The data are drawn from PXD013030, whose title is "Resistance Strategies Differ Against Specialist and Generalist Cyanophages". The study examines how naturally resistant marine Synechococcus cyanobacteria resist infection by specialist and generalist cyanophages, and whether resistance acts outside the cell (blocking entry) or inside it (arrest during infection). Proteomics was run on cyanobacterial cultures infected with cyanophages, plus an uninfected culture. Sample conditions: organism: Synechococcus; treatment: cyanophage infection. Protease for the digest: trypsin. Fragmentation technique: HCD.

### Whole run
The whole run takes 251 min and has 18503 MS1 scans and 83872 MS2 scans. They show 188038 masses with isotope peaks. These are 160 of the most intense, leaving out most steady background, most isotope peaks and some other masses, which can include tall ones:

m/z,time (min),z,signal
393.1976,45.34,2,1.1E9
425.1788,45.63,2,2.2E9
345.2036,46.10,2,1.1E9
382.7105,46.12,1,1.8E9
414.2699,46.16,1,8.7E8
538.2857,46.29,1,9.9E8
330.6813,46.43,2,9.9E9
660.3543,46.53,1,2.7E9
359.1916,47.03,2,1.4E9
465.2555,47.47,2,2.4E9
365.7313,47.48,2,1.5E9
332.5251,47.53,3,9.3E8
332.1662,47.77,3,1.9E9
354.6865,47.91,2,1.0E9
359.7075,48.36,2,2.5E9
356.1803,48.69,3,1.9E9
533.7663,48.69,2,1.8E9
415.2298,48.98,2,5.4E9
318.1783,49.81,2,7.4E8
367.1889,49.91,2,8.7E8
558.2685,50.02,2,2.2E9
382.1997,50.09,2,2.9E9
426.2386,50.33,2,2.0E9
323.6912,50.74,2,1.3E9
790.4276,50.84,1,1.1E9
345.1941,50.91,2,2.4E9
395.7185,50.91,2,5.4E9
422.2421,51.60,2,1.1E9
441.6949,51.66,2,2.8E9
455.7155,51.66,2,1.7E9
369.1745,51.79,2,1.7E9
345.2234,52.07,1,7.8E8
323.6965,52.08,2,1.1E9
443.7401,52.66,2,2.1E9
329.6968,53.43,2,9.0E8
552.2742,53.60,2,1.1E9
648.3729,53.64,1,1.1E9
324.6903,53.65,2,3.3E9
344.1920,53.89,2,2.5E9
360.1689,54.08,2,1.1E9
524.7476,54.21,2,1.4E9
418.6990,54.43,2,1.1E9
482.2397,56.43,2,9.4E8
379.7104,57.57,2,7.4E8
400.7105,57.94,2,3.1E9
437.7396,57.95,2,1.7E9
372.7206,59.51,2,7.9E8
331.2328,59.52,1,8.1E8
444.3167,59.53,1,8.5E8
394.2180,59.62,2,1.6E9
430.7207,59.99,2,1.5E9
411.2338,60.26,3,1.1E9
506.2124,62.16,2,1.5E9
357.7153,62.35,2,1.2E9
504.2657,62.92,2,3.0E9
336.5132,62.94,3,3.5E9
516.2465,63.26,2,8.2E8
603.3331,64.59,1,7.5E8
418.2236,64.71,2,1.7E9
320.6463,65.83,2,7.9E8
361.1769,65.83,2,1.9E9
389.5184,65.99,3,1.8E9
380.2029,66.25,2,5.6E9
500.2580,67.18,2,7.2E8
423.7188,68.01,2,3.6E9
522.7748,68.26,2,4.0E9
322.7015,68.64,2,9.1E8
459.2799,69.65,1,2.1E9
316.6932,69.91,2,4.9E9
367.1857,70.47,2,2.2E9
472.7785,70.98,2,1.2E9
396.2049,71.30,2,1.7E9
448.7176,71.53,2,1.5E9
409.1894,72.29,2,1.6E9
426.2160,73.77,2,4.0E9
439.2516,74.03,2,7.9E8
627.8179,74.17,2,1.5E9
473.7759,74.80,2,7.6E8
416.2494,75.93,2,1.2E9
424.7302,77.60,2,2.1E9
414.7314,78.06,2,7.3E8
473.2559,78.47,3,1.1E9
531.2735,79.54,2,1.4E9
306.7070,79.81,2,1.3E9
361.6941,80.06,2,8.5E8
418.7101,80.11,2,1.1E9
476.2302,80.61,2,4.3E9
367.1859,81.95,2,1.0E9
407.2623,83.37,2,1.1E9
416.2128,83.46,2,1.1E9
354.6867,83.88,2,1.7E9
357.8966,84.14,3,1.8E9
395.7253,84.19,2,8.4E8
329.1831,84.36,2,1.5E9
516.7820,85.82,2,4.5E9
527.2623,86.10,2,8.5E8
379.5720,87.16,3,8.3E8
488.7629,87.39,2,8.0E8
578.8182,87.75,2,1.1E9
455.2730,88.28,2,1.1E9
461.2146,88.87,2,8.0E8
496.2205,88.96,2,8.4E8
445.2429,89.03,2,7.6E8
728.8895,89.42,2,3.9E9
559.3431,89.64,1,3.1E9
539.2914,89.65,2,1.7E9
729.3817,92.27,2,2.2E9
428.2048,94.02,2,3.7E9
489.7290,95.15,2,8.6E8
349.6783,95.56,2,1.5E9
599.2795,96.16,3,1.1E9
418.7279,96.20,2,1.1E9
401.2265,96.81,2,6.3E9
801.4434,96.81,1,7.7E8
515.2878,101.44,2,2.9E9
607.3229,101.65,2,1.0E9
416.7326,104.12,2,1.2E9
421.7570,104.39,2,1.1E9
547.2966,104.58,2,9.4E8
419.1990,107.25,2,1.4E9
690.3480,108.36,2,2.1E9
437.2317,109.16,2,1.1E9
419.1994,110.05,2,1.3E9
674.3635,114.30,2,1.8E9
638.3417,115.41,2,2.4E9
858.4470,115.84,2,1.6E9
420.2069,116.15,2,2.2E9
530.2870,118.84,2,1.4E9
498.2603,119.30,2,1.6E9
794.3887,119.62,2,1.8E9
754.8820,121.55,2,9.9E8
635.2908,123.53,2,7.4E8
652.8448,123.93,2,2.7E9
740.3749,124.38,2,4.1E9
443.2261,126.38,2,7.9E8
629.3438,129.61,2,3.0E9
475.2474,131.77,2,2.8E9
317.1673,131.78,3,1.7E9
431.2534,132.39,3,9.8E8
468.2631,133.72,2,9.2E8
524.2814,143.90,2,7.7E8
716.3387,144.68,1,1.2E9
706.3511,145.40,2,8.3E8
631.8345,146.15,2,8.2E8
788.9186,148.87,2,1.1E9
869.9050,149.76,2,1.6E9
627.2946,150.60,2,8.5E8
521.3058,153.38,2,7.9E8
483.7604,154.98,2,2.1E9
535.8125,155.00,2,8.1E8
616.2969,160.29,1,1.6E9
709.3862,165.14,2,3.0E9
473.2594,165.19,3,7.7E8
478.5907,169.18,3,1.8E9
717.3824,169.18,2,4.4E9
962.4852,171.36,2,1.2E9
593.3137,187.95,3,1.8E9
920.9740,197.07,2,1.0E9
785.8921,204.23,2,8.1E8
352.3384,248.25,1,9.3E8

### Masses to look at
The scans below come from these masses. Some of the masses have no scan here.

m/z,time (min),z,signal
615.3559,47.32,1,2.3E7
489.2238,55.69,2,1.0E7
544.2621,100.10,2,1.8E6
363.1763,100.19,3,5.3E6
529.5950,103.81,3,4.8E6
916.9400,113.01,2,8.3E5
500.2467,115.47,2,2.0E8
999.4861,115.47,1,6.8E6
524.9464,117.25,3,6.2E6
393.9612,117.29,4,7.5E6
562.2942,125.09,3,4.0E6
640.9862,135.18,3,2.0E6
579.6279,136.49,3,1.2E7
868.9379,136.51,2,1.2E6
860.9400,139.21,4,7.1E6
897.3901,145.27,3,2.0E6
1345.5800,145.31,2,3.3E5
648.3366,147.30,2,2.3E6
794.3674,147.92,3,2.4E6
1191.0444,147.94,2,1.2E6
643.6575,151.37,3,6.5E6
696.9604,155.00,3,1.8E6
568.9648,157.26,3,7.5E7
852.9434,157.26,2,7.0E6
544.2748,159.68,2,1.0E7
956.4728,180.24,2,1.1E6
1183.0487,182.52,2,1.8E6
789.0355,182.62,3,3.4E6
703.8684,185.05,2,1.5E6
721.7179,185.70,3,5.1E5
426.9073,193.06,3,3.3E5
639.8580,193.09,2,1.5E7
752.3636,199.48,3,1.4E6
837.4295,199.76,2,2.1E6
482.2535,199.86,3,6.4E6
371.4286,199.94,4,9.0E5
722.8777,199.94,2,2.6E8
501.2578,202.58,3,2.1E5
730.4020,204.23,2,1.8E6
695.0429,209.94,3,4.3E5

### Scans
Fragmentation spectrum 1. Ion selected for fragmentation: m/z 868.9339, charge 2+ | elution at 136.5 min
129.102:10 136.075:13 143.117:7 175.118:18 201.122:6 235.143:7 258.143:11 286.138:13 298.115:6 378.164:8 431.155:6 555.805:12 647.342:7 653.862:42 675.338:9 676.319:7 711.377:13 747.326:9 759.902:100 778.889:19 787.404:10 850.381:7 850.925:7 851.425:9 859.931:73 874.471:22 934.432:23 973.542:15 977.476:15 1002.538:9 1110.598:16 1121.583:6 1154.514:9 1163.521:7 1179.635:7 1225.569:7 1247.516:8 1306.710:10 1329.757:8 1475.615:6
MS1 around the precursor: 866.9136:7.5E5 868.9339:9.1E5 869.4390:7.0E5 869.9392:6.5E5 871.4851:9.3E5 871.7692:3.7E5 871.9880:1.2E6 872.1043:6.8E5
Fragment ions:
175.12 → y(1)
201.12 → VT internal
258.14 → GVT internal
298.12 → b(2)-H2O
431.16 → b(3)
555.81 → y(11)²⁺
647.34 → y(7)
653.86 → y(13)²⁺
711.38 → y(14)²⁺
759.90 → y(15)²⁺
859.93 → p-H2O²⁺
874.47 → y(9)
973.54 → y(10)
1110.60 → y(11)
1306.71 → y(13)
Top hit: W(diox)PDPVHVNITGGGVTR
How sure: 90%

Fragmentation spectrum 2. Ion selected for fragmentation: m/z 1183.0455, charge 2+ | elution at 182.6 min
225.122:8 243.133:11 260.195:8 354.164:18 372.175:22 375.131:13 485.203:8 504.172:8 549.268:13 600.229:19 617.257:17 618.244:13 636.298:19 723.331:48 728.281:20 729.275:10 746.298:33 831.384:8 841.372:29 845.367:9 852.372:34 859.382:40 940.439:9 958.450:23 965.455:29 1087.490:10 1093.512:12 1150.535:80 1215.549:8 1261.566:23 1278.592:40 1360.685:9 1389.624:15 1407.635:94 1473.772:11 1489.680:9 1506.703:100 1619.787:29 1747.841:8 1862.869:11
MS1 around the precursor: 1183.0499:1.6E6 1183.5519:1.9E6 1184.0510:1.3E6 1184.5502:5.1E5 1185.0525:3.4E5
Fragment ions:
225.12 → b(2)-H2O
243.13 → b(2)
260.20 → y(2)
354.16 → b(3)-H2O
372.18 → b(3)
375.13 → MDQ internal
485.20 → b(4)-H2O
504.17 → EMDQ internal
549.27 → y(4)
600.23 → b(5)-H2O
618.24 → b(5)
636.30 → y(5)
723.33 → y(6)
728.28 → b(6)-H2O
729.28 → b(6)-NH3
746.30 → b(6)
831.38 → a(7)
841.37 → b(7)-H2O
852.37 → y(7)
859.38 → b(7)
940.44 → b(8)-H2O
958.45 → b(8)
965.46 → y(8)
1087.49 → b(9)
1093.51 → y(9)
1150.54 → y(10)
1215.55 → b(10)
1261.57 → y(11)-NH3
1278.59 → y(11)
1389.62 → y(12)-H2O
1407.64 → y(12)
1489.68 → y(13)-NH3
1506.70 → y(13)
1619.79 → y(14)
1747.84 → y(15)
1862.87 → y(16)
Top hit: ELEMDQIVEQGQLESSC(cam)EIK
How sure: 99%

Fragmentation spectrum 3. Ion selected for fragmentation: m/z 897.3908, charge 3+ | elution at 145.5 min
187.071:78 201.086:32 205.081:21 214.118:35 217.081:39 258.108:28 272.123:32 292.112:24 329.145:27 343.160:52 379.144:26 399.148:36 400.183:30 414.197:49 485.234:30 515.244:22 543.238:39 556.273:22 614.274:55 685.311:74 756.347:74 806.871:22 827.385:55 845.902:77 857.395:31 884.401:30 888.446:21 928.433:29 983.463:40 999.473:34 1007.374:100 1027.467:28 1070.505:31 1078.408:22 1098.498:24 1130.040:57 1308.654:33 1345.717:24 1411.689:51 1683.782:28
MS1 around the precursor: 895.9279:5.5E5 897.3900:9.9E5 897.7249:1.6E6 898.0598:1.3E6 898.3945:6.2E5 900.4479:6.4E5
Fragment ions:
187.07 → y(2)-H2O
201.09 → AE internal
205.08 → y(2)
214.12 → b(3)
217.08 → ES internal
272.12 → AAE internal
292.11 → y(3)
343.16 → b(4)
379.14 → y(4)
399.15 → DAPD internal
414.20 → b(5)
515.24 → a(6)
543.24 → b(6)
614.27 → b(7)
685.31 → b(8)
756.35 → b(9)
806.87 → b(18)²⁺
827.39 → b(10)
999.47 → a(12)
1007.37 → y(10)
1027.47 → b(12)
1070.51 → a(13)
1078.41 → y(11)
1098.50 → b(13)
1683.78 → b(19)
Top hit: AAAEAEAAAAAEAAKAEDAPDGETESSEG
How sure: 99%

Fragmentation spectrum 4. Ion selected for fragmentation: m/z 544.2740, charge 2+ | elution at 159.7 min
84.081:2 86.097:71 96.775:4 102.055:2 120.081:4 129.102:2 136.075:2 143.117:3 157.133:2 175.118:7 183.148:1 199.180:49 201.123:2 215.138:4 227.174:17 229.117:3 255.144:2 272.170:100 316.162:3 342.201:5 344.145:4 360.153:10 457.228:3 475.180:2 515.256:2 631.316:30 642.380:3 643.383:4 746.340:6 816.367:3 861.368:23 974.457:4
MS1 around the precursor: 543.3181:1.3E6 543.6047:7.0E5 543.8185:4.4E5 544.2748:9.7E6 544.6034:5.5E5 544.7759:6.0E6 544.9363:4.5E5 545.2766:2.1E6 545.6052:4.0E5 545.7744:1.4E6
Fragment ions:
86.10 → imm L/I
120.08 → imm F
175.12 → y(1)
199.18 → a(2)
201.12 → LD-CO internal
227.17 → b(2)
229.12 → LD internal
255.14 → y(2)-NH3
272.17 → y(2)
316.16 → y(5)²⁺
342.20 → b(3)
344.15 → LDD internal
360.15 → DPF internal
457.23 → b(4)
475.18 → DDPF internal
631.32 → y(5)
746.34 → y(6)
816.37 → b(7)
861.37 → y(7)
974.46 → y(8)
Top hit: LLDDPFDPR
How sure: 99%

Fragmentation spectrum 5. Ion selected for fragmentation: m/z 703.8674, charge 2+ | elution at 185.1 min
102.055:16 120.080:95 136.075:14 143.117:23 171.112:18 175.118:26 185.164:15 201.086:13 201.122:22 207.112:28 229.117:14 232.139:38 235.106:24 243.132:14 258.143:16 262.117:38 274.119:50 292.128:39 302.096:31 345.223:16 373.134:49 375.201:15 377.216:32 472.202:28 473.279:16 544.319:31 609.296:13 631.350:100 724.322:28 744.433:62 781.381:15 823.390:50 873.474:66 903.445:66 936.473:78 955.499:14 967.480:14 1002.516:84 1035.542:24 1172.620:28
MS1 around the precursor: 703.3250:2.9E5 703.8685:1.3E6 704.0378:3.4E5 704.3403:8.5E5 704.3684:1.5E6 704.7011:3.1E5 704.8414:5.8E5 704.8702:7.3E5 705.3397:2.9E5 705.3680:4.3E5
Fragment ions:
102.06 → imm E
120.08 → imm F
143.12 → GL-CO internal
171.11 → GL internal
175.12 → y(1)
201.12 → LS internal
207.11 → a(2)
232.14 → y(2)
235.11 → b(2)
243.13 → LE internal
258.14 → SGL internal
274.12 → b(3)-H2O
292.13 → b(3)
345.22 → y(3)
473.28 → y(4)
544.32 → y(5)
631.35 → y(6)
744.43 → y(7)
873.47 → y(8)
1002.52 → y(9)
1172.62 → y(11)
Top hit: FSGLEELSAQIGR
How sure: 99%
Looks chimeric with: DGEAVIVDEFTGR, 2+, precursor 704.34. Ions: b(3) 302.10, b(4) 373.13, b(5) 472.20, y(5) 609.30, y(6) 724.32, y(7) 823.39, y(8) 936.47, y(9) 1035.54

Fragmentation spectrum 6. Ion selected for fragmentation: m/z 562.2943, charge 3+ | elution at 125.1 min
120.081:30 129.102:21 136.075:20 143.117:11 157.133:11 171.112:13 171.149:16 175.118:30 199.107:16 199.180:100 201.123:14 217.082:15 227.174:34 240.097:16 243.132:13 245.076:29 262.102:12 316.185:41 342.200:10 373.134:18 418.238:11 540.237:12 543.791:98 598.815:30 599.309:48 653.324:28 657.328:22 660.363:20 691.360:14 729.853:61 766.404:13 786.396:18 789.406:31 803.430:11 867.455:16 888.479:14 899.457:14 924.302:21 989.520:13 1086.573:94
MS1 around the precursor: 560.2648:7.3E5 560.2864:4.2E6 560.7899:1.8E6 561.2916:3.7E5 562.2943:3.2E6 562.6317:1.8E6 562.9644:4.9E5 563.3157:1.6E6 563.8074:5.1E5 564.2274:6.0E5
Fragment ions: none
Top hit: no confident match

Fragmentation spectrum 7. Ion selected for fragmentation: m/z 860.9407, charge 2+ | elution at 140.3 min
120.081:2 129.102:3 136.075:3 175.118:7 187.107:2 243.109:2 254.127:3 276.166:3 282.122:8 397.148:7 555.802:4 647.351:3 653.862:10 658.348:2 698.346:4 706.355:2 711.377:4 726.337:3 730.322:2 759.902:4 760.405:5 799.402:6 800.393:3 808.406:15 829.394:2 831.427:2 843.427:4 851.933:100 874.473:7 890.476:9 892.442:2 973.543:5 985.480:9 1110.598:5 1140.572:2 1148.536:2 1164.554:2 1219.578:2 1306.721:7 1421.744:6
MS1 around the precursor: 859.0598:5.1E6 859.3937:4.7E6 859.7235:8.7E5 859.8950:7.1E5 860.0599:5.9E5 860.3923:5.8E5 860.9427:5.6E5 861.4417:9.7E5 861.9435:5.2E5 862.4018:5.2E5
Relative to scan 1, the neutral mass is about 15.99 Da lighter. Shared peaks include that scan's y(9), y(10), y(11), y(11)²⁺, y(13), y(13)²⁺, y(14)²⁺ and y(15)²⁺.
Fragment ions:
175.12 → y(1)
276.17 → y(2)
282.12 → b(2)-H2O
397.15 → b(3)-H2O
555.80 → y(11)²⁺
647.35 → y(7)
653.86 → y(13)²⁺
711.38 → y(14)²⁺
730.32 → b(6)-H2O
759.90 → y(15)²⁺
760.41 → y(15)²⁺ isotope
829.39 → b(7)-H2O
851.93 → p-H2O²⁺
874.47 → y(9)
973.54 → y(10)
1110.60 → y(11)
1306.72 → y(13)
1421.74 → y(14)
Top hit: W(ox)PDPVHVNITGGGVTR
How sure: 75%
Could also be: other (25%)

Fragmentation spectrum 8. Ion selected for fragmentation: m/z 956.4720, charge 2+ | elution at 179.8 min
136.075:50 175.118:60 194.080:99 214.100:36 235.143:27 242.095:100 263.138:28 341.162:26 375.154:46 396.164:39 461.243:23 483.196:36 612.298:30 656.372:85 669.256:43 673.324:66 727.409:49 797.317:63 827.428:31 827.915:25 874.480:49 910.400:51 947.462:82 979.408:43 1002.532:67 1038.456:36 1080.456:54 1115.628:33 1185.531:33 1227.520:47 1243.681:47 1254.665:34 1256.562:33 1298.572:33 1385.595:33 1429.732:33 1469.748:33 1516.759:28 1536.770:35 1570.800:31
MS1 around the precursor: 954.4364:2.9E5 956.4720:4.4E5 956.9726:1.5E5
Fragment ions:
175.12 → y(1)
396.16 → b(3)
483.20 → b(4)
656.37 → y(6)
669.26 → b(6)
727.41 → y(7)
797.32 → b(8)
827.43 → y(16)²⁺
874.48 → y(8)
910.40 → b(9)
947.46 → p-H2O²⁺
1002.53 → y(9)
1038.46 → b(10)
1115.63 → y(10)
1185.53 → b(11)
1243.68 → y(12)
1256.56 → b(12)
1429.73 → y(14)
1516.76 → y(15)
Top hit: (pyro)-QFHSGEGAIQFAPEAIAR
How sure: 99%

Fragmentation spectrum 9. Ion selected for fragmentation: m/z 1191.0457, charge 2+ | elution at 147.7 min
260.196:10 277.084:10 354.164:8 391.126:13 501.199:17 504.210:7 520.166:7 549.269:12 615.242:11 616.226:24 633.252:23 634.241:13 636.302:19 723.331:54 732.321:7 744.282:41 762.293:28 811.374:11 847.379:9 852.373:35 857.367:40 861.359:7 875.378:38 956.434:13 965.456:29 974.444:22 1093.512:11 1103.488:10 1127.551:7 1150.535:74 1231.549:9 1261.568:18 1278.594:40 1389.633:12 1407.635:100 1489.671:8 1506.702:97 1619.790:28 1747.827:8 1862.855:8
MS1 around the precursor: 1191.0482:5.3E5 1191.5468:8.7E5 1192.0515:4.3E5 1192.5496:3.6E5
Compared with scan 2, this peptide measures about 16.00 Da heavier. Recurring here: scan 2's y(7), y(8), y(9), y(10), y(11), y(12), y(13) and y(14). Shifted by that mass: scan 2's b(5) to 634.24, b(6) to 762.29, b(7) to 875.38, b(8) to 974.44, b(9) to 1103.49.
Fragment ions:
260.20 → y(2)
277.08 → EM(ox) internal
354.16 → b(3)-H2O
391.13 → M(ox)DQ internal
501.20 → b(4)-H2O
504.21 → M(ox)DQI internal
520.17 → EM(ox)DQ internal
549.27 → y(4)
616.23 → b(5)-H2O
634.24 → b(5)
636.30 → y(5)
723.33 → y(6)
744.28 → b(6)-H2O
762.29 → b(6)
811.37 → b(7)-CH4SO
847.38 → a(7)
852.37 → y(7)
857.37 → b(7)-H2O
875.38 → b(7)
956.43 → b(8)-H2O
965.46 → y(8)
974.44 → b(8)
1093.51 → y(9)
1103.49 → b(9)
1150.54 → y(10)
1231.55 → b(10)
1261.57 → y(11)-NH3
1278.59 → y(11)
1389.63 → y(12)-H2O
1407.64 → y(12)
1489.67 → y(13)-NH3
1506.70 → y(13)
1619.79 → y(14)
Top hit: ELEM(ox)DQIVEQGQLESSC(cam)EIK
How sure: 99%

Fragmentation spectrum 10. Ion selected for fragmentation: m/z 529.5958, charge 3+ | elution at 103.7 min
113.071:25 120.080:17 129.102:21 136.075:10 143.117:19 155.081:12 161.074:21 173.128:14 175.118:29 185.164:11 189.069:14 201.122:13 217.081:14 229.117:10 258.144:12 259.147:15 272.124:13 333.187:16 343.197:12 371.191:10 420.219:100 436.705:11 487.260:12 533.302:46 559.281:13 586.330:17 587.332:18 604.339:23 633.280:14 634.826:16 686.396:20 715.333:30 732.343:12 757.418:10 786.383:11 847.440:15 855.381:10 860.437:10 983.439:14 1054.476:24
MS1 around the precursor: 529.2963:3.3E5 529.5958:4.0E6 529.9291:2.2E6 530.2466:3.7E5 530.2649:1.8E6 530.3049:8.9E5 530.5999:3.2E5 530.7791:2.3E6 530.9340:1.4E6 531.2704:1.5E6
Fragment ions:
173.13 → LS-CO internal
175.12 → y(1)
201.12 → LS internal
217.08 → b(2)
333.19 → y(3)
343.20 → AISA internal
420.22 → y(4)
533.30 → y(5)
586.33 → y(6)-H2O
604.34 → y(6)
855.38 → b(8)
983.44 → b(9)
1054.48 → b(10)
Top hit: TDSVHLSDQAISASR
How sure: 99%

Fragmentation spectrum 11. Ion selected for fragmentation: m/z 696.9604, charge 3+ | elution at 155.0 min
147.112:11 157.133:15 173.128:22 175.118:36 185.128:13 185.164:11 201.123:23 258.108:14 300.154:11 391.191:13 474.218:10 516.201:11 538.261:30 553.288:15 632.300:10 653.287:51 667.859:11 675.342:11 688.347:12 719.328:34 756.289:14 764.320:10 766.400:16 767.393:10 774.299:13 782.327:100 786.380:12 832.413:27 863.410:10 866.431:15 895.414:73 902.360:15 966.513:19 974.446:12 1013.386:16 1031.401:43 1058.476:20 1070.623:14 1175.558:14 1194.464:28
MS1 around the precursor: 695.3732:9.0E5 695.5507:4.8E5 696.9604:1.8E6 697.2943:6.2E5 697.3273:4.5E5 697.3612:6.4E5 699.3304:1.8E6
Fragment ions:
175.12 → y(1)
258.11 → QE internal
391.19 → y(3)
516.20 → b(8)²⁺
538.26 → y(4)
653.29 → y(5)
756.29 → b(6)-H2O
764.32 → y(6)-H2O
774.30 → b(6)
782.33 → y(6)
895.41 → y(7)
902.36 → b(7)
1013.39 → b(8)-H2O
1031.40 → b(8)
1058.48 → y(8)
1194.46 → b(9)
Top hit: ETDHYQQEYIEDFTDR
How sure: 99%

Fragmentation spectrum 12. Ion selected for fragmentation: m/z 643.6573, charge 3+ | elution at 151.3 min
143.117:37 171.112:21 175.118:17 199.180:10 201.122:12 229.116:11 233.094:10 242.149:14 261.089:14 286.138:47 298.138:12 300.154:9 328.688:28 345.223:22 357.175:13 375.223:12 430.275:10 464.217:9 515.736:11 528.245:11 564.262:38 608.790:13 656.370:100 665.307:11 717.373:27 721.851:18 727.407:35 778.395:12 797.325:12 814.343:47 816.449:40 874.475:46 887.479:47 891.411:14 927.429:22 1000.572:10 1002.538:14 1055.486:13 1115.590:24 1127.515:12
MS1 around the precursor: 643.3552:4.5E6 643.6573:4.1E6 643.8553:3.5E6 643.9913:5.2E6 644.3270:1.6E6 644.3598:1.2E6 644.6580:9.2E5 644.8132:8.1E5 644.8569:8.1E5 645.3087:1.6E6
Relative to scan 8, the neutral mass is about 17.02 Da heavier. Shared peaks include that scan's y(1), y(6), y(7), y(8) and y(9). Shifted by that mass: scan 8's b(8) to 814.34, b(9) to 927.43, b(10) to 1055.49.
Fragment ions:
175.12 → y(1)
242.15 → IQ internal
298.14 → APE internal
328.69 → y(6)²⁺
430.28 → y(4)
464.22 → b(9)²⁺
528.25 → b(10)²⁺
656.37 → y(6)
727.41 → y(7)
797.33 → b(8)-NH3
814.34 → b(8)
874.48 → y(8)
927.43 → b(9)
1002.54 → y(9)
1055.49 → b(10)
Top hit: QFHSGEGAIQFAPEAIAR
How sure: 90%

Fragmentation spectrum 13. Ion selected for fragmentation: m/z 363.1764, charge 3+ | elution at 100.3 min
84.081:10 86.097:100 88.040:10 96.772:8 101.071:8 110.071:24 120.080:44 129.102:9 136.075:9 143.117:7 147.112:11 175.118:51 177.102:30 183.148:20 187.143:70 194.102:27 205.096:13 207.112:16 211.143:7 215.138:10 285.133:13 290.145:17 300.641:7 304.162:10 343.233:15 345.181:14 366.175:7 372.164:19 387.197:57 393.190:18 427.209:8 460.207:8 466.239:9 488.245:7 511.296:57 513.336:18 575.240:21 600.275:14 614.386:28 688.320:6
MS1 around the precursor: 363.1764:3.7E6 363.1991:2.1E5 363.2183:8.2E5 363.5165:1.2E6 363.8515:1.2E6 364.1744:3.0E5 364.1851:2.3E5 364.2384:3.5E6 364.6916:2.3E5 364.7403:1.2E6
Fragment ions:
86.10 → imm L/I
88.04 → imm D
110.07 → imm H
120.08 → imm F
175.12 → y(1)
194.10 → y(3)²⁺
207.11 → a(2)
285.13 → FH internal
290.15 → y(2)
300.64 → b(5)²⁺
366.18 → HID internal
372.16 → b(3)
387.20 → y(3)
427.21 → y(7)²⁺
488.25 → y(4)
600.28 → b(5)
Top hit: SFHIDTPDR
How sure: 99%

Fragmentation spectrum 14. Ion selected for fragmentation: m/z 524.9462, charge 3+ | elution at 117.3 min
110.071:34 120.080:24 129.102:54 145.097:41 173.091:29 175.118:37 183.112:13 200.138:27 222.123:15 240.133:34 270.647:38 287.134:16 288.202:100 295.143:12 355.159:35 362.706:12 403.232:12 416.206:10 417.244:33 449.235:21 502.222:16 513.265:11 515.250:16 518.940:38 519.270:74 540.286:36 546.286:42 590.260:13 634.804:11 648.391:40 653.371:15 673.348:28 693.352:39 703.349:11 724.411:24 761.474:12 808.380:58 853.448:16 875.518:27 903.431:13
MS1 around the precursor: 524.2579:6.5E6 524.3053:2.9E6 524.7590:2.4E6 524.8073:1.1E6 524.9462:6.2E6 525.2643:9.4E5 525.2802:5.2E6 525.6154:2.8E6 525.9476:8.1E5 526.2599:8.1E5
Fragment ions:
110.07 → imm H
175.12 → y(1)
200.14 → a(2)
270.65 → y(4)²⁺
288.20 → y(2)
295.14 → b(5)-H2O²⁺
362.71 → y(6)²⁺
403.23 → y(3)
416.21 → b(7)-H2O²⁺
449.24 → y(11)³⁺
518.94 → p-H2O³⁺
519.27 → p-NH3³⁺
540.29 → y(4)
590.26 → b(5)-NH3
634.80 → b(11)-NH3²⁺
653.37 → y(5)
673.35 → y(11)²⁺
703.35 → b(6)-NH3
724.41 → y(6)
853.45 → y(7)
903.43 → b(8)-NH3
Top hit: QVHNQLEALHDLR
How sure: 99%
Looks chimeric with: TANITLSVTK, 2+, precursor 524.30. Ions: b(2) 173.09, b(3) 287.13, y(6) 648.39, y(7) 761.47, y(8) 875.52

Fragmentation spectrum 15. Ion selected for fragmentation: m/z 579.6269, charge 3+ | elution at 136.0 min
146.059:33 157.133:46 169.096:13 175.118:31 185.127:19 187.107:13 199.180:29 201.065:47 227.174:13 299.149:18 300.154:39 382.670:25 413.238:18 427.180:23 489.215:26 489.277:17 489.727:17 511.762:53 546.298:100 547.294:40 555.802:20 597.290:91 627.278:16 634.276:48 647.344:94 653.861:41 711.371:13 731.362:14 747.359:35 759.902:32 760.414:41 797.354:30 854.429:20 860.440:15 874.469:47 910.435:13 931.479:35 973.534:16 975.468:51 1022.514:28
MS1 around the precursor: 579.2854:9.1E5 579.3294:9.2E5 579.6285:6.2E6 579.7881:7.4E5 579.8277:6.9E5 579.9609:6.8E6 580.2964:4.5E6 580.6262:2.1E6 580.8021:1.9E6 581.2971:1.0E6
Same neutral mass as scan 1, in a different charge state and at about the same time. Shared peaks include scan 1's y(1), y(7), y(9), y(10), y(11)²⁺, y(13)²⁺, y(14)²⁺ and y(15)²⁺.
Fragment ions:
175.12 → y(1)
382.67 → b(6)²⁺
489.28 → y(5)
546.30 → y(6)
547.29 → y(11)-NH3²⁺
555.80 → y(11)²⁺
627.28 → b(5)
647.34 → y(7)
653.86 → y(13)²⁺
711.37 → y(14)²⁺
731.36 → b(14)²⁺
759.90 → y(15)²⁺
874.47 → y(9)
973.53 → y(10)
Top hit: W(diox)PDPVHVNITGGGVTR
How sure: 90%

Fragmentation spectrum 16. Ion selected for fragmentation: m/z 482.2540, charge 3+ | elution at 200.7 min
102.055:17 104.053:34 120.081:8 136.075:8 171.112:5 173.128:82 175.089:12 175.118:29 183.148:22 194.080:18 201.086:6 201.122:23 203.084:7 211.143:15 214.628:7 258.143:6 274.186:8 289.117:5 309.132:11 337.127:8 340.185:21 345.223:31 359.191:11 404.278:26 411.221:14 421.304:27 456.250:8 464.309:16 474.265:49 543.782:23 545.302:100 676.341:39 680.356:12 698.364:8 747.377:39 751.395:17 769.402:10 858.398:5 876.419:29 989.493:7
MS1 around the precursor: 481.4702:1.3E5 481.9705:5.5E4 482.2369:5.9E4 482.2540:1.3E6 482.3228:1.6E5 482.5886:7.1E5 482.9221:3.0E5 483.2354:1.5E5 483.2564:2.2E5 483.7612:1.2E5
Fragment ions:
102.06 → imm E
104.05 → imm M
171.11 → LG internal
173.13 → a(2)
175.09 → AM-CO internal
175.12 → y(1)
183.15 → PL-CO internal
201.09 → EA internal
201.12 → b(2)
203.08 → AM internal
211.14 → PL internal
258.14 → b(3)
274.19 → y(2)
340.19 → PLE internal
345.22 → y(3)
359.19 → b(4)
411.22 → PLEA internal
474.27 → y(4)
543.78 → y(10)²⁺
545.30 → y(5)
676.34 → y(6)
680.36 → b(7)-H2O
698.36 → b(7)
747.38 → y(7)
751.40 → b(8)-H2O
769.40 → b(8)
876.42 → y(8)
Top hit: SLGTPLEAMAEAVR
How sure: 99%

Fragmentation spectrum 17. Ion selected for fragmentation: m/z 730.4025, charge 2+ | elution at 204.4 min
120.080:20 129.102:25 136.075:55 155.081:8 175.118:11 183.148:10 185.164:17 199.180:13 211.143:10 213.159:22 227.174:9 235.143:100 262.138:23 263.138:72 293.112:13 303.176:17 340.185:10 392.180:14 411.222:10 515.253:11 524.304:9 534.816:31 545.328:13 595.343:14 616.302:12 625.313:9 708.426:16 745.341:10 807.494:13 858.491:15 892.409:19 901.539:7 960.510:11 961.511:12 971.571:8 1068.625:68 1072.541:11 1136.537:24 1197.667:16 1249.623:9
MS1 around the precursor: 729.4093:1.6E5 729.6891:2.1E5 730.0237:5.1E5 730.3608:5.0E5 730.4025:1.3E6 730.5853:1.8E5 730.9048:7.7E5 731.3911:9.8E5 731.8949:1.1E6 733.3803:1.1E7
Fragment ions:
136.08 → imm Y
183.15 → PL-CO internal
185.16 → LV-CO internal
211.14 → PL internal
213.16 → LV internal
235.14 → a(2)
262.14 → y(2)
263.14 → b(2)
293.11 → YE internal
340.19 → EPL internal
392.18 → b(3)
411.22 → PLEA internal
524.30 → PLEAI internal
534.82 → y(10)²⁺
545.33 → y(5)
595.34 → PLEAIA internal
858.49 → y(8)
971.57 → y(9)
1068.63 → y(10)
1197.67 → y(11)
Top hit: VYEPLEAIALVKD
How sure: 99%

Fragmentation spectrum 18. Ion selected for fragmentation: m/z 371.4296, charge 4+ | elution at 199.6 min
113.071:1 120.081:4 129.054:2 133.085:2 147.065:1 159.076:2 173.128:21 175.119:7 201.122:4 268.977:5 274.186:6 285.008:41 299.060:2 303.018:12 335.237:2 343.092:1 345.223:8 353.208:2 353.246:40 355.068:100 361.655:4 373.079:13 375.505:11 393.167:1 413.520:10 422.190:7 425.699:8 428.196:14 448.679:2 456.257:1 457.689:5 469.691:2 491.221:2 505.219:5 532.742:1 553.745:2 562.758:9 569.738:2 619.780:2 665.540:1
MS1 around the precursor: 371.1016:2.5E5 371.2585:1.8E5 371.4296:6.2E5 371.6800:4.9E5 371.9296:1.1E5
Fragment ions:
173.13 → a(2)
175.12 → y(1)
201.12 → b(2)
274.19 → y(2)
345.22 → y(3)
448.68 → y(8)-H2O²⁺
456.26 → y(4)-H2O
457.69 → y(8)²⁺
505.22 → y(9)-H2O²⁺
553.75 → y(10)-H2O²⁺
562.76 → y(10)²⁺
Top hit: SLGTPLEAMAEAVR with a calcium ion in place of two protons (+37.947 Da) (unlocalised)
How sure: 40%
Could also be: other (60%)

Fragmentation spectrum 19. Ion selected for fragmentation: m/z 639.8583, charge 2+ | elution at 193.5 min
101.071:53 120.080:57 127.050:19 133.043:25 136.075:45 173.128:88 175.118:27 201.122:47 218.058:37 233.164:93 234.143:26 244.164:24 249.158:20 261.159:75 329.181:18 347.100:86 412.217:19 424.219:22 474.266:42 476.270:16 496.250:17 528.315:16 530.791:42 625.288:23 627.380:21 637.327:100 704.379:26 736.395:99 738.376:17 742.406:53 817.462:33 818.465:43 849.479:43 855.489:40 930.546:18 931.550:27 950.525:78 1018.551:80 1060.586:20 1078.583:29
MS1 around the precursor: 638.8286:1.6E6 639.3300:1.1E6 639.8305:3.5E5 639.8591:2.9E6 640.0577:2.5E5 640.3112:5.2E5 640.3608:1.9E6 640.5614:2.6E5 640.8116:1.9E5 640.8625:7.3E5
Fragment ions:
101.07 → imm Q
136.08 → imm Y
173.13 → a(2)
175.12 → y(1)
201.12 → b(2)
329.18 → b(3)
412.22 → b(4)-H2O
474.27 → y(4)
530.79 → y(9)-H2O²⁺
637.33 → y(5)
736.40 → y(6)
849.48 → y(7)
950.53 → y(8)
1078.58 → y(9)
Top hit: SLQTLVYGLER
How sure: 99%

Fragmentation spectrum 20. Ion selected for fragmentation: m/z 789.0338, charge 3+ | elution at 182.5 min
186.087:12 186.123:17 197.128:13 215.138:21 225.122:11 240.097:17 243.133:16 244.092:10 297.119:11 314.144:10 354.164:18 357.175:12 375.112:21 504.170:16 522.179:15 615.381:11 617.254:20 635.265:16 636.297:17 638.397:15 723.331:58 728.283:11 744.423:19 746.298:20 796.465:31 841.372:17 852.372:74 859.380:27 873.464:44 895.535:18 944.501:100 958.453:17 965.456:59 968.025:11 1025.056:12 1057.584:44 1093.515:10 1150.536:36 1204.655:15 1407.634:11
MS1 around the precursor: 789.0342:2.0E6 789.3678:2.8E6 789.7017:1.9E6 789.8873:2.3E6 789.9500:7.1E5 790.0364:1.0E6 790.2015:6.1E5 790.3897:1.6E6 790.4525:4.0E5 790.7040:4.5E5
Same neutral mass as scan 2, in a different charge state and at about the same time. Recurring here: scan 2's b(8), y(5), y(6), y(7), y(8), y(9), y(10) and y(12).
Fragment ions:
186.09 → QG internal
215.14 → a(2)
225.12 → b(2)-H2O
243.13 → b(2)
244.09 → DQ internal
314.14 → QGQ internal
354.16 → b(3)-H2O
357.18 → DQI internal
504.17 → EMDQ internal
636.30 → y(5)
723.33 → y(6)
728.28 → b(6)-H2O
746.30 → b(6)
841.37 → b(7)-H2O
852.37 → y(7)
859.38 → b(7)
958.45 → b(8)
965.46 → y(8)
1093.52 → y(9)
1150.54 → y(10)
1407.63 → y(12)
Top hit: ELEMDQIVEQGQLESSC(cam)EIK
How sure: 99%

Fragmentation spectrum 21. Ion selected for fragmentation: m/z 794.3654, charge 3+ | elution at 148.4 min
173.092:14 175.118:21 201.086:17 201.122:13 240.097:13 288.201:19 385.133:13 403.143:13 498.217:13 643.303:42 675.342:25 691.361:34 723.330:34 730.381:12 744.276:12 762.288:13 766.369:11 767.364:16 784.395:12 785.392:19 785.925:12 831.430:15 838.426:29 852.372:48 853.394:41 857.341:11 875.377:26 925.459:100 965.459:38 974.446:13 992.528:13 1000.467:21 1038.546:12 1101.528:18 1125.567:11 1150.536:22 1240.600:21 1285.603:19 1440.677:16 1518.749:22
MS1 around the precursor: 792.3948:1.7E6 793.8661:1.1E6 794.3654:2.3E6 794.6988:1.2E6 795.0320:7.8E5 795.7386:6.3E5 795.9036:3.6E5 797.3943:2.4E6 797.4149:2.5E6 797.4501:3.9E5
Same neutral mass as scan 9, in a different charge state. The peaks in common include scan 9's b(6), b(7), b(8), y(6), y(7), y(8) and y(10).
Fragment ions:
723.33 → y(6)
744.28 → b(6)-H2O
762.29 → b(6)
852.37 → y(7)
875.38 → b(7)
965.46 → y(8)
974.45 → b(8)
1150.54 → y(10)
Top hit: ELEM(ox)DQIVEQGQLESSC(cam)EIK
How sure: 90%

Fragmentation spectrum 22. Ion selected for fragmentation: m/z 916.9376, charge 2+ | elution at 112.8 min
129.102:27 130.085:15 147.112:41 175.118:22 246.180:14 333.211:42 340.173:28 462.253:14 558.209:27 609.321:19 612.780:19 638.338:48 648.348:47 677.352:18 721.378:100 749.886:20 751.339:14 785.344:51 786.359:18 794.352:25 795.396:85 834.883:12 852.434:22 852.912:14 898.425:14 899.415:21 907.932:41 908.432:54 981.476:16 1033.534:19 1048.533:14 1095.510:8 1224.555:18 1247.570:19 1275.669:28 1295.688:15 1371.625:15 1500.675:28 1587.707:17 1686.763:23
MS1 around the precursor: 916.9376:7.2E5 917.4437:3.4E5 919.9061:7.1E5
Fragment ions:
129.10 → y(1)-H2O
130.09 → y(1)-NH3
147.11 → y(1)
246.18 → y(2)
333.21 → y(3)
462.25 → y(4)
558.21 → b(6)
609.32 → y(5)
612.78 → b(12)²⁺
638.34 → y(11)²⁺
785.34 → b(8)
794.35 → b(15)²⁺
795.40 → y(14)²⁺
834.88 → b(16)-H2O²⁺
852.91 → y(15)²⁺
907.93 → p-H2O²⁺
908.43 → p-NH3²⁺
981.48 → b(10)
1048.53 → y(9)
1095.51 → b(11)
1224.56 → b(12)
1275.67 → y(11)
1371.63 → b(13)
1500.68 → b(14)
1587.71 → b(15)
1686.76 → b(16)
Top hit: AGDQADARPVNEFESVK
How sure: 99%

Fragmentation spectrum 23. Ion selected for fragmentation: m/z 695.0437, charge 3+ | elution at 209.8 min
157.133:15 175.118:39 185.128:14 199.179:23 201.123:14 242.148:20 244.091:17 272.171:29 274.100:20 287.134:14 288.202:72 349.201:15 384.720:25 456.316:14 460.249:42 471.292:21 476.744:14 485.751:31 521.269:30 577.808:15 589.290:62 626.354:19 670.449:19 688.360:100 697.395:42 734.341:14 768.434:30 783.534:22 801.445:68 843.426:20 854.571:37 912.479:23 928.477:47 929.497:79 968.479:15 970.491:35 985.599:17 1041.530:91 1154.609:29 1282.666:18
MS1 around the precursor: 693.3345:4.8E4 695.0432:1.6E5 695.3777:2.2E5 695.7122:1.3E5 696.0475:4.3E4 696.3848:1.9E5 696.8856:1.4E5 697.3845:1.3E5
Fragment ions:
157.13 → LA-CO internal
175.12 → y(1)
185.13 → LA internal
242.15 → LQ internal
274.10 → ASD internal
288.20 → y(2)
349.20 → b(6)²⁺
384.72 → b(7)²⁺
460.25 → y(4)
476.74 → b(9)-H2O²⁺
485.75 → b(9)²⁺
521.27 → b(10)²⁺
577.81 → b(11)²⁺
589.29 → y(5)
626.35 → b(5)
688.36 → y(6)
697.40 → b(6)
768.43 → b(7)
801.45 → y(7)
912.48 → y(8)-NH3
929.50 → y(8)
970.49 → b(9)
1041.53 → b(10)
1154.61 → b(11)
1282.67 → b(12)
Top hit: RVQELAASDALQLVEGDLR
How sure: 99%

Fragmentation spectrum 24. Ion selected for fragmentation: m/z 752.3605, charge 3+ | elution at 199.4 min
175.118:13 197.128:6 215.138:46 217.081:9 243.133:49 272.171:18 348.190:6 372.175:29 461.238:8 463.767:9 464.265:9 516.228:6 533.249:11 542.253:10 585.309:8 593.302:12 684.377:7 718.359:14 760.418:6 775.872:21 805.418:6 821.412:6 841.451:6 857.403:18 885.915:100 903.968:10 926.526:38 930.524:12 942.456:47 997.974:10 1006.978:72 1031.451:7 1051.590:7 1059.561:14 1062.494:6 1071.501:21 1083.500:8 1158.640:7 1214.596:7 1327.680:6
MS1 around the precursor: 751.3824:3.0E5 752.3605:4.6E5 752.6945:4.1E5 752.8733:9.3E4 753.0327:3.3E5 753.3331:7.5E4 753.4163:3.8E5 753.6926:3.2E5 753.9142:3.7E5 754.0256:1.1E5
Fragment ions:
175.12 → y(1)
215.14 → a(2)
243.13 → b(2)
372.18 → b(3)
533.25 → y(9)²⁺
593.30 → y(5)
718.36 → y(12)²⁺
775.87 → y(13)²⁺
821.41 → y(7)
857.40 → y(14)²⁺
885.92 → y(15)²⁺
942.46 → y(16)²⁺
997.97 → y(17)-H2O²⁺
1006.98 → y(17)²⁺
1062.49 → y(18)-H2O²⁺
1071.50 → y(18)²⁺
Top hit: LEELGYDLTREDLDEAFAR
How sure: 99%

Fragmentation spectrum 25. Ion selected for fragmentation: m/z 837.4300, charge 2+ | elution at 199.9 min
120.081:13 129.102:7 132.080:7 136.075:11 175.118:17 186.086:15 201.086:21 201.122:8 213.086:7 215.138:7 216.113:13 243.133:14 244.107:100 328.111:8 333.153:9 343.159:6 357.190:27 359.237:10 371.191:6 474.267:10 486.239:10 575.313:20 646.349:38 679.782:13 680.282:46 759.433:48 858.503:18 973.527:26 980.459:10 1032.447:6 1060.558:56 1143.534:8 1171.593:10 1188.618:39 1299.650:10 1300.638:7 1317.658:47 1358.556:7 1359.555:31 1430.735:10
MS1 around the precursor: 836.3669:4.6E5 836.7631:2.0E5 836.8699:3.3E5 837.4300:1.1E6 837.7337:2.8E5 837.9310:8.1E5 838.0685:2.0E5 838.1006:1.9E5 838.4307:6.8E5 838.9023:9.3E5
Fragment ions:
175.12 → y(1)
215.14 → IE-CO internal
216.11 → a(2)
243.13 → IE internal
244.11 → b(2)
357.19 → b(3)
359.24 → y(3)
371.19 → IEQ internal
474.27 → y(4)
575.31 → y(5)
646.35 → y(6)
759.43 → y(7)
858.50 → y(8)
973.53 → y(9)
1060.56 → y(10)
1171.59 → y(11)-NH3
1188.62 → y(11)
1299.65 → y(12)-H2O
1300.64 → y(12)-NH3
1317.66 → y(12)
1430.74 → y(13)
Top hit: GWIEQSDVLATDLAR
How sure: 99%

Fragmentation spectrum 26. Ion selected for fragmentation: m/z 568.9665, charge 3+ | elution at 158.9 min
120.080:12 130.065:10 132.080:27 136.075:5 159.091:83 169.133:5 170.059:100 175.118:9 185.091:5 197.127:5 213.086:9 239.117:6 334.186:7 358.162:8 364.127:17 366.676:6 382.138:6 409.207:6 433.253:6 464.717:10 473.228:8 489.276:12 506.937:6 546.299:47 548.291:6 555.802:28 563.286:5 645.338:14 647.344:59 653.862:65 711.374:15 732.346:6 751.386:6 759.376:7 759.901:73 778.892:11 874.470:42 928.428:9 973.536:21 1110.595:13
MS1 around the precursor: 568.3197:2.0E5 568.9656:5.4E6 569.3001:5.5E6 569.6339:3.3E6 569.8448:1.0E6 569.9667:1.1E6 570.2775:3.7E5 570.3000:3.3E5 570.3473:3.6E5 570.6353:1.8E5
Compared with scan 1, this peptide measures about 31.98 Da lighter. Recurring here: scan 1's y(7), y(9), y(10), y(11), y(11)²⁺, y(13)²⁺, y(14)²⁺ and y(15)²⁺.
Fragment ions:
159.09 → imm W
169.13 → PV-CO internal
175.12 → y(1)
185.09 → PD-CO internal
197.13 → PV internal
213.09 → PD internal
334.19 → PVH internal
366.68 → b(6)²⁺
409.21 → PDPV internal
433.25 → PVHV internal
464.72 → b(8)-NH3²⁺
473.23 → b(8)²⁺
489.28 → y(5)
506.94 → y(15)³⁺
546.30 → y(6)
555.80 → y(11)²⁺
563.29 → p-NH3³⁺
647.34 → y(7)
653.86 → y(13)²⁺
711.37 → y(14)²⁺
732.35 → b(6)
751.39 → y(15)-NH3²⁺
759.90 → y(15)²⁺
874.47 → y(9)
928.43 → b(8)-NH3
973.54 → y(10)
1110.60 → y(11)
Top hit: WPDPVHVNITGGGVTR
How sure: 99%

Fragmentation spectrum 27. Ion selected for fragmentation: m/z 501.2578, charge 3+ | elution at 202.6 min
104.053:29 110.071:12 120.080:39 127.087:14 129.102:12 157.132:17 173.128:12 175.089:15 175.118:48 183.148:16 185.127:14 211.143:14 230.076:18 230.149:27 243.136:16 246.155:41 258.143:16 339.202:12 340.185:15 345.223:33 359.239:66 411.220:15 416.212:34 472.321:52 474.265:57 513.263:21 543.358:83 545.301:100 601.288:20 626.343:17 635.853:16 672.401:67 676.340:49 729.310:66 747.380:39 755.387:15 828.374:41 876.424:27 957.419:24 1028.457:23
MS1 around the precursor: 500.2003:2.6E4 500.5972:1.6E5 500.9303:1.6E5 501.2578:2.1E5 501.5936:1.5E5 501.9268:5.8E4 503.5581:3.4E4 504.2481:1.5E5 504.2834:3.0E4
Relative to scan 16, the neutral mass is about 57.01 Da heavier. Recurring here: scan 16's y(1), y(3), y(4), y(5), y(6), y(7) and y(8). Shifted by that mass: that scan's b(4) to 416.21, b(7) to 755.39.
Fragment ions:
104.05 → imm M
175.12 → y(1)
183.15 → PL-CO internal
211.14 → PL internal
230.15 → a(2)
258.14 → b(2)
340.19 → PLE internal
345.22 → y(3)
411.22 → PLEA internal
416.21 → b(4)
474.27 → y(4)
513.26 → b(5)
545.30 → y(5)
626.34 → b(6)
676.34 → y(6)
747.38 → y(7)
755.39 → b(7)
876.42 → y(8)
Top hit: (cam)-SLGTPLEAMAEAVR
How sure: 65%
Could also be: other (35%)

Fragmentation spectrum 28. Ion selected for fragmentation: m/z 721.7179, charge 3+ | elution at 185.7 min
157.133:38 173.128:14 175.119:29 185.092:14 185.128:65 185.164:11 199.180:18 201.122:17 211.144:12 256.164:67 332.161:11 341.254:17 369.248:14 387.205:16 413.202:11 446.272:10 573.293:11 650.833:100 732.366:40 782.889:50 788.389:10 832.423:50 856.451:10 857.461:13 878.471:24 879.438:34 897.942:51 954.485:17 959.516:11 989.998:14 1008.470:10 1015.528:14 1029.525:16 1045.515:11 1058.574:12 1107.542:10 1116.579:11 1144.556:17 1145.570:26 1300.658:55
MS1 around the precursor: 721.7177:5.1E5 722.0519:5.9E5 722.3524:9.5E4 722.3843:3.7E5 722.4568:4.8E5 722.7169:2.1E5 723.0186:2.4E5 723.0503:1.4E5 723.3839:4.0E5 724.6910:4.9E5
Fragment ions:
157.13 → a(2)
173.13 → VT-CO internal
175.12 → y(1)
185.09 → PS internal
185.13 → b(2)
201.12 → VT internal
256.16 → b(3)
332.16 → MVT internal
341.25 → a(4)
369.25 → b(4)
387.21 → AALM internal
446.27 → y(4)
650.83 → y(12)²⁺
732.37 → y(13)²⁺
782.89 → y(14)²⁺
832.42 → y(15)²⁺
878.47 → y(8)
897.94 → y(16)²⁺
954.49 → y(17)²⁺
990.00 → y(18)²⁺
1015.53 → y(9)
1116.58 → y(10)
1300.66 → y(12)
Top hit: LAALMVTYPSTHGVFETGIR
How sure: 90%

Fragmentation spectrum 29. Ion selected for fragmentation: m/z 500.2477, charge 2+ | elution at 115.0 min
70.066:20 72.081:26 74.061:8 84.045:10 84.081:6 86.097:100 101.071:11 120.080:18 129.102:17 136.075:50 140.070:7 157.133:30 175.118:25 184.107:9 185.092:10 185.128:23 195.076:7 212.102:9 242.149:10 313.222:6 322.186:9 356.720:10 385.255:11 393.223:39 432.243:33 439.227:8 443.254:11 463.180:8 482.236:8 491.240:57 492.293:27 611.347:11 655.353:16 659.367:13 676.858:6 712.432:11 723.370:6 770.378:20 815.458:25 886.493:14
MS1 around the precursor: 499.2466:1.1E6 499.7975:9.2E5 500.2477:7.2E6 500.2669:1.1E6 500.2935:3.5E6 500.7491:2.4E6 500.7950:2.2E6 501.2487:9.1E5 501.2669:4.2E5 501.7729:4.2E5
Fragment ions:
72.08 → imm V
74.06 → imm T
84.05 → imm Q-NH3
101.07 → a(1)
120.08 → imm F
136.08 → imm Y
175.12 → y(1)
212.10 → b(2)-H2O
322.19 → y(2)
393.22 → y(3)
491.24 → p-H2O²⁺
492.29 → y(4)
655.35 → y(5)
770.38 → y(6)
Top hit: QTDYVAFR
How sure: 99%

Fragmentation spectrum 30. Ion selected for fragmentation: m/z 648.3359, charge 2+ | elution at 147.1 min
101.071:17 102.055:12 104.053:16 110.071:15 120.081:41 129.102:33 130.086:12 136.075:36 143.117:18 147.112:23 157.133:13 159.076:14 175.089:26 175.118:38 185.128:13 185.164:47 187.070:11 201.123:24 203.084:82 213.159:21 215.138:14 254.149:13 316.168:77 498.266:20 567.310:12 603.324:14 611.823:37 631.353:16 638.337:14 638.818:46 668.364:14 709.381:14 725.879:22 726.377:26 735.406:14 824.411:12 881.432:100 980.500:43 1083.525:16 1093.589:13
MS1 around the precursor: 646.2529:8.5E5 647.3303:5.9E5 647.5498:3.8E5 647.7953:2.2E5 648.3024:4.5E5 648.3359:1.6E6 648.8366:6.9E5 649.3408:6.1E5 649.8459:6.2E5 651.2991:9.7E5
Fragment ions:
104.05 → imm M
129.10 → y(1)-H2O
130.09 → y(1)-NH3
136.08 → imm Y
147.11 → y(1)
157.13 → AL-CO internal
159.08 → DA-CO internal
175.09 → a(2)
185.13 → AL internal
185.16 → LV-CO internal
187.07 → DA internal
201.12 → VT internal
203.08 → b(2)
213.16 → LV internal
316.17 → b(3)
567.31 → y(5)
709.38 → y(7)
824.41 → y(8)
881.43 → y(9)
980.50 → y(10)
1093.59 → y(11)
Top hit: MALVGDAAGYVTK
How sure: 99%

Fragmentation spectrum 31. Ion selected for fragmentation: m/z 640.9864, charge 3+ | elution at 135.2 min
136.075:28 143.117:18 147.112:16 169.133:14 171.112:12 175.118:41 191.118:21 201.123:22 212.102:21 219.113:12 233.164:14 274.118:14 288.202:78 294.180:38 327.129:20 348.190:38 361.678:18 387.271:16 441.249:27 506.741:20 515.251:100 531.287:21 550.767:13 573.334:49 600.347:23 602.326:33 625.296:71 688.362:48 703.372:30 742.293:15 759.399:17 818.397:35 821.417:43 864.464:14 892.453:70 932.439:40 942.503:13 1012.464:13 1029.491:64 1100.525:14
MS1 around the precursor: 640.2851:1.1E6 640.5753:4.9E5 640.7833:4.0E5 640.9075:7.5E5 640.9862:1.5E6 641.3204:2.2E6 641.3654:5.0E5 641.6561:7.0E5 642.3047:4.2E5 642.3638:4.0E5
Fragment ions:
136.08 → imm Y
143.12 → VA-CO internal
171.11 → VA internal
175.12 → y(1)
212.10 → PN internal
288.20 → y(2)
327.13 → PND internal
361.68 → b(6)²⁺
506.74 → y(9)-NH3²⁺
515.25 → y(9)²⁺
531.29 → y(4)
550.77 → y(10)²⁺
602.33 → y(5)
625.30 → b(5)
703.37 → y(6)
818.40 → y(7)
821.42 → b(7)
864.46 → a(8)
892.45 → b(8)
932.44 → y(8)
1012.46 → y(9)-NH3
1029.49 → y(9)
1100.53 → y(10)
Top hit: KEGYFPVAPNDTAQDIR
How sure: 99%

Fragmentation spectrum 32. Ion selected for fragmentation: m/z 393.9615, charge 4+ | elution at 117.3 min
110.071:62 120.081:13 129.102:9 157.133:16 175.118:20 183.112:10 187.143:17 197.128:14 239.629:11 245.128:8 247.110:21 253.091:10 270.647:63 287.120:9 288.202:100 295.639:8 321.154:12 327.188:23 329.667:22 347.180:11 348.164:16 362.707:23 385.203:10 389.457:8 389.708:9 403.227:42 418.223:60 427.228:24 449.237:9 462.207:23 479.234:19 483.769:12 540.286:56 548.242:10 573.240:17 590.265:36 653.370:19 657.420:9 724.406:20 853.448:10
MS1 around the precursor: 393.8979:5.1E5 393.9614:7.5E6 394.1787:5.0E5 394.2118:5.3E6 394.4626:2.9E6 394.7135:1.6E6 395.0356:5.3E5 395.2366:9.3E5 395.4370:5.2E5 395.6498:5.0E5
Same neutral mass as scan 14, at another charge and at about the same time. Recurring here: that scan's y(3), y(4), y(4)²⁺, y(5), y(6), y(6)²⁺, y(7) and y(11)³⁺.
Fragment ions:
110.07 → imm H
175.12 → y(1)
253.09 → HD internal
270.65 → y(4)²⁺
288.20 → y(2)
295.64 → b(5)-NH3²⁺
327.19 → y(5)²⁺
347.18 → b(3)-H2O
348.16 → b(3)-NH3
362.71 → y(6)²⁺
389.46 → p-H2O⁴⁺
389.71 → p-H2O⁴⁺ isotope
403.23 → y(3)
418.22 → y(7)-H2O²⁺
427.23 → y(7)²⁺
449.24 → y(11)³⁺
462.21 → b(4)-NH3
479.23 → b(4)
483.77 → y(8)²⁺
540.29 → y(4)
590.27 → b(5)-NH3
653.37 → y(5)
724.41 → y(6)
853.45 → y(7)
Top hit: QVHNQLEALHDLR
How sure: 99%

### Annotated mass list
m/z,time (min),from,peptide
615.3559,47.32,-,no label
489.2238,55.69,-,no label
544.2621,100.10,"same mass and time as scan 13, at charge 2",SFHIDTPDR
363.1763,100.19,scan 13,SFHIDTPDR
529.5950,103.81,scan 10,TDSVHLSDQAISASR
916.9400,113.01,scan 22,AGDQADARPVNEFESVK
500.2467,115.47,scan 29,QTDYVAFR
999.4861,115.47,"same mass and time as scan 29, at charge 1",QTDYVAFR
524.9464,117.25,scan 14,QVHNQLEALHDLR
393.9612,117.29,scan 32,QVHNQLEALHDLR
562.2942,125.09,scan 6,no label
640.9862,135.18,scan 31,KEGYFPVAPNDTAQDIR
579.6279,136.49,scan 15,W(diox)PDPVHVNITGGGVTR
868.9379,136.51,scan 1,W(diox)PDPVHVNITGGGVTR
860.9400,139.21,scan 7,W(ox)PDPVHVNITGGGVTR (uncertain)
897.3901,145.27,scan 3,AAAEAEAAAAAEAAKAEDAPDGETESSEG
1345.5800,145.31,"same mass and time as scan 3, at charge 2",AAAEAEAAAAAEAAKAEDAPDGETESSEG
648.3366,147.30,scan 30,MALVGDAAGYVTK
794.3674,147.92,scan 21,ELEM(ox)DQIVEQGQLESSC(cam)EIK
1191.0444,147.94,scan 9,ELEM(ox)DQIVEQGQLESSC(cam)EIK
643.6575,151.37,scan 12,QFHSGEGAIQFAPEAIAR
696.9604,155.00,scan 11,ETDHYQQEYIEDFTDR
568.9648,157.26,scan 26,WPDPVHVNITGGGVTR
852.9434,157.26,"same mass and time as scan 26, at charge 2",WPDPVHVNITGGGVTR
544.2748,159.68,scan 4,LLDDPFDPR
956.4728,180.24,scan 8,(pyro)-QFHSGEGAIQFAPEAIAR
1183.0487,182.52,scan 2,ELEMDQIVEQGQLESSC(cam)EIK
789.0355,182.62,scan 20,ELEMDQIVEQGQLESSC(cam)EIK
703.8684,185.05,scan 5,FSGLEELSAQIGR
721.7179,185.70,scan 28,LAALMVTYPSTHGVFETGIR
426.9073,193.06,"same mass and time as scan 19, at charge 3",SLQTLVYGLER
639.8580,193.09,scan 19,SLQTLVYGLER
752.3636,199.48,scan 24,LEELGYDLTREDLDEAFAR
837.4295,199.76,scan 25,GWIEQSDVLATDLAR
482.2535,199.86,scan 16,SLGTPLEAMAEAVR
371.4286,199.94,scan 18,"SLGTPLEAMAEAVR, carrying a calcium ion in place of two protons (+37.947 Da) at an undetermined site (only a guess)"
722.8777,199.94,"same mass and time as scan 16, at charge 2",SLGTPLEAMAEAVR
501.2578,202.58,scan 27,(cam)-SLGTPLEAMAEAVR (uncertain)
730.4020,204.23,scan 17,VYEPLEAIALVKD
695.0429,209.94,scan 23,RVQELAASDALQLVEGDLR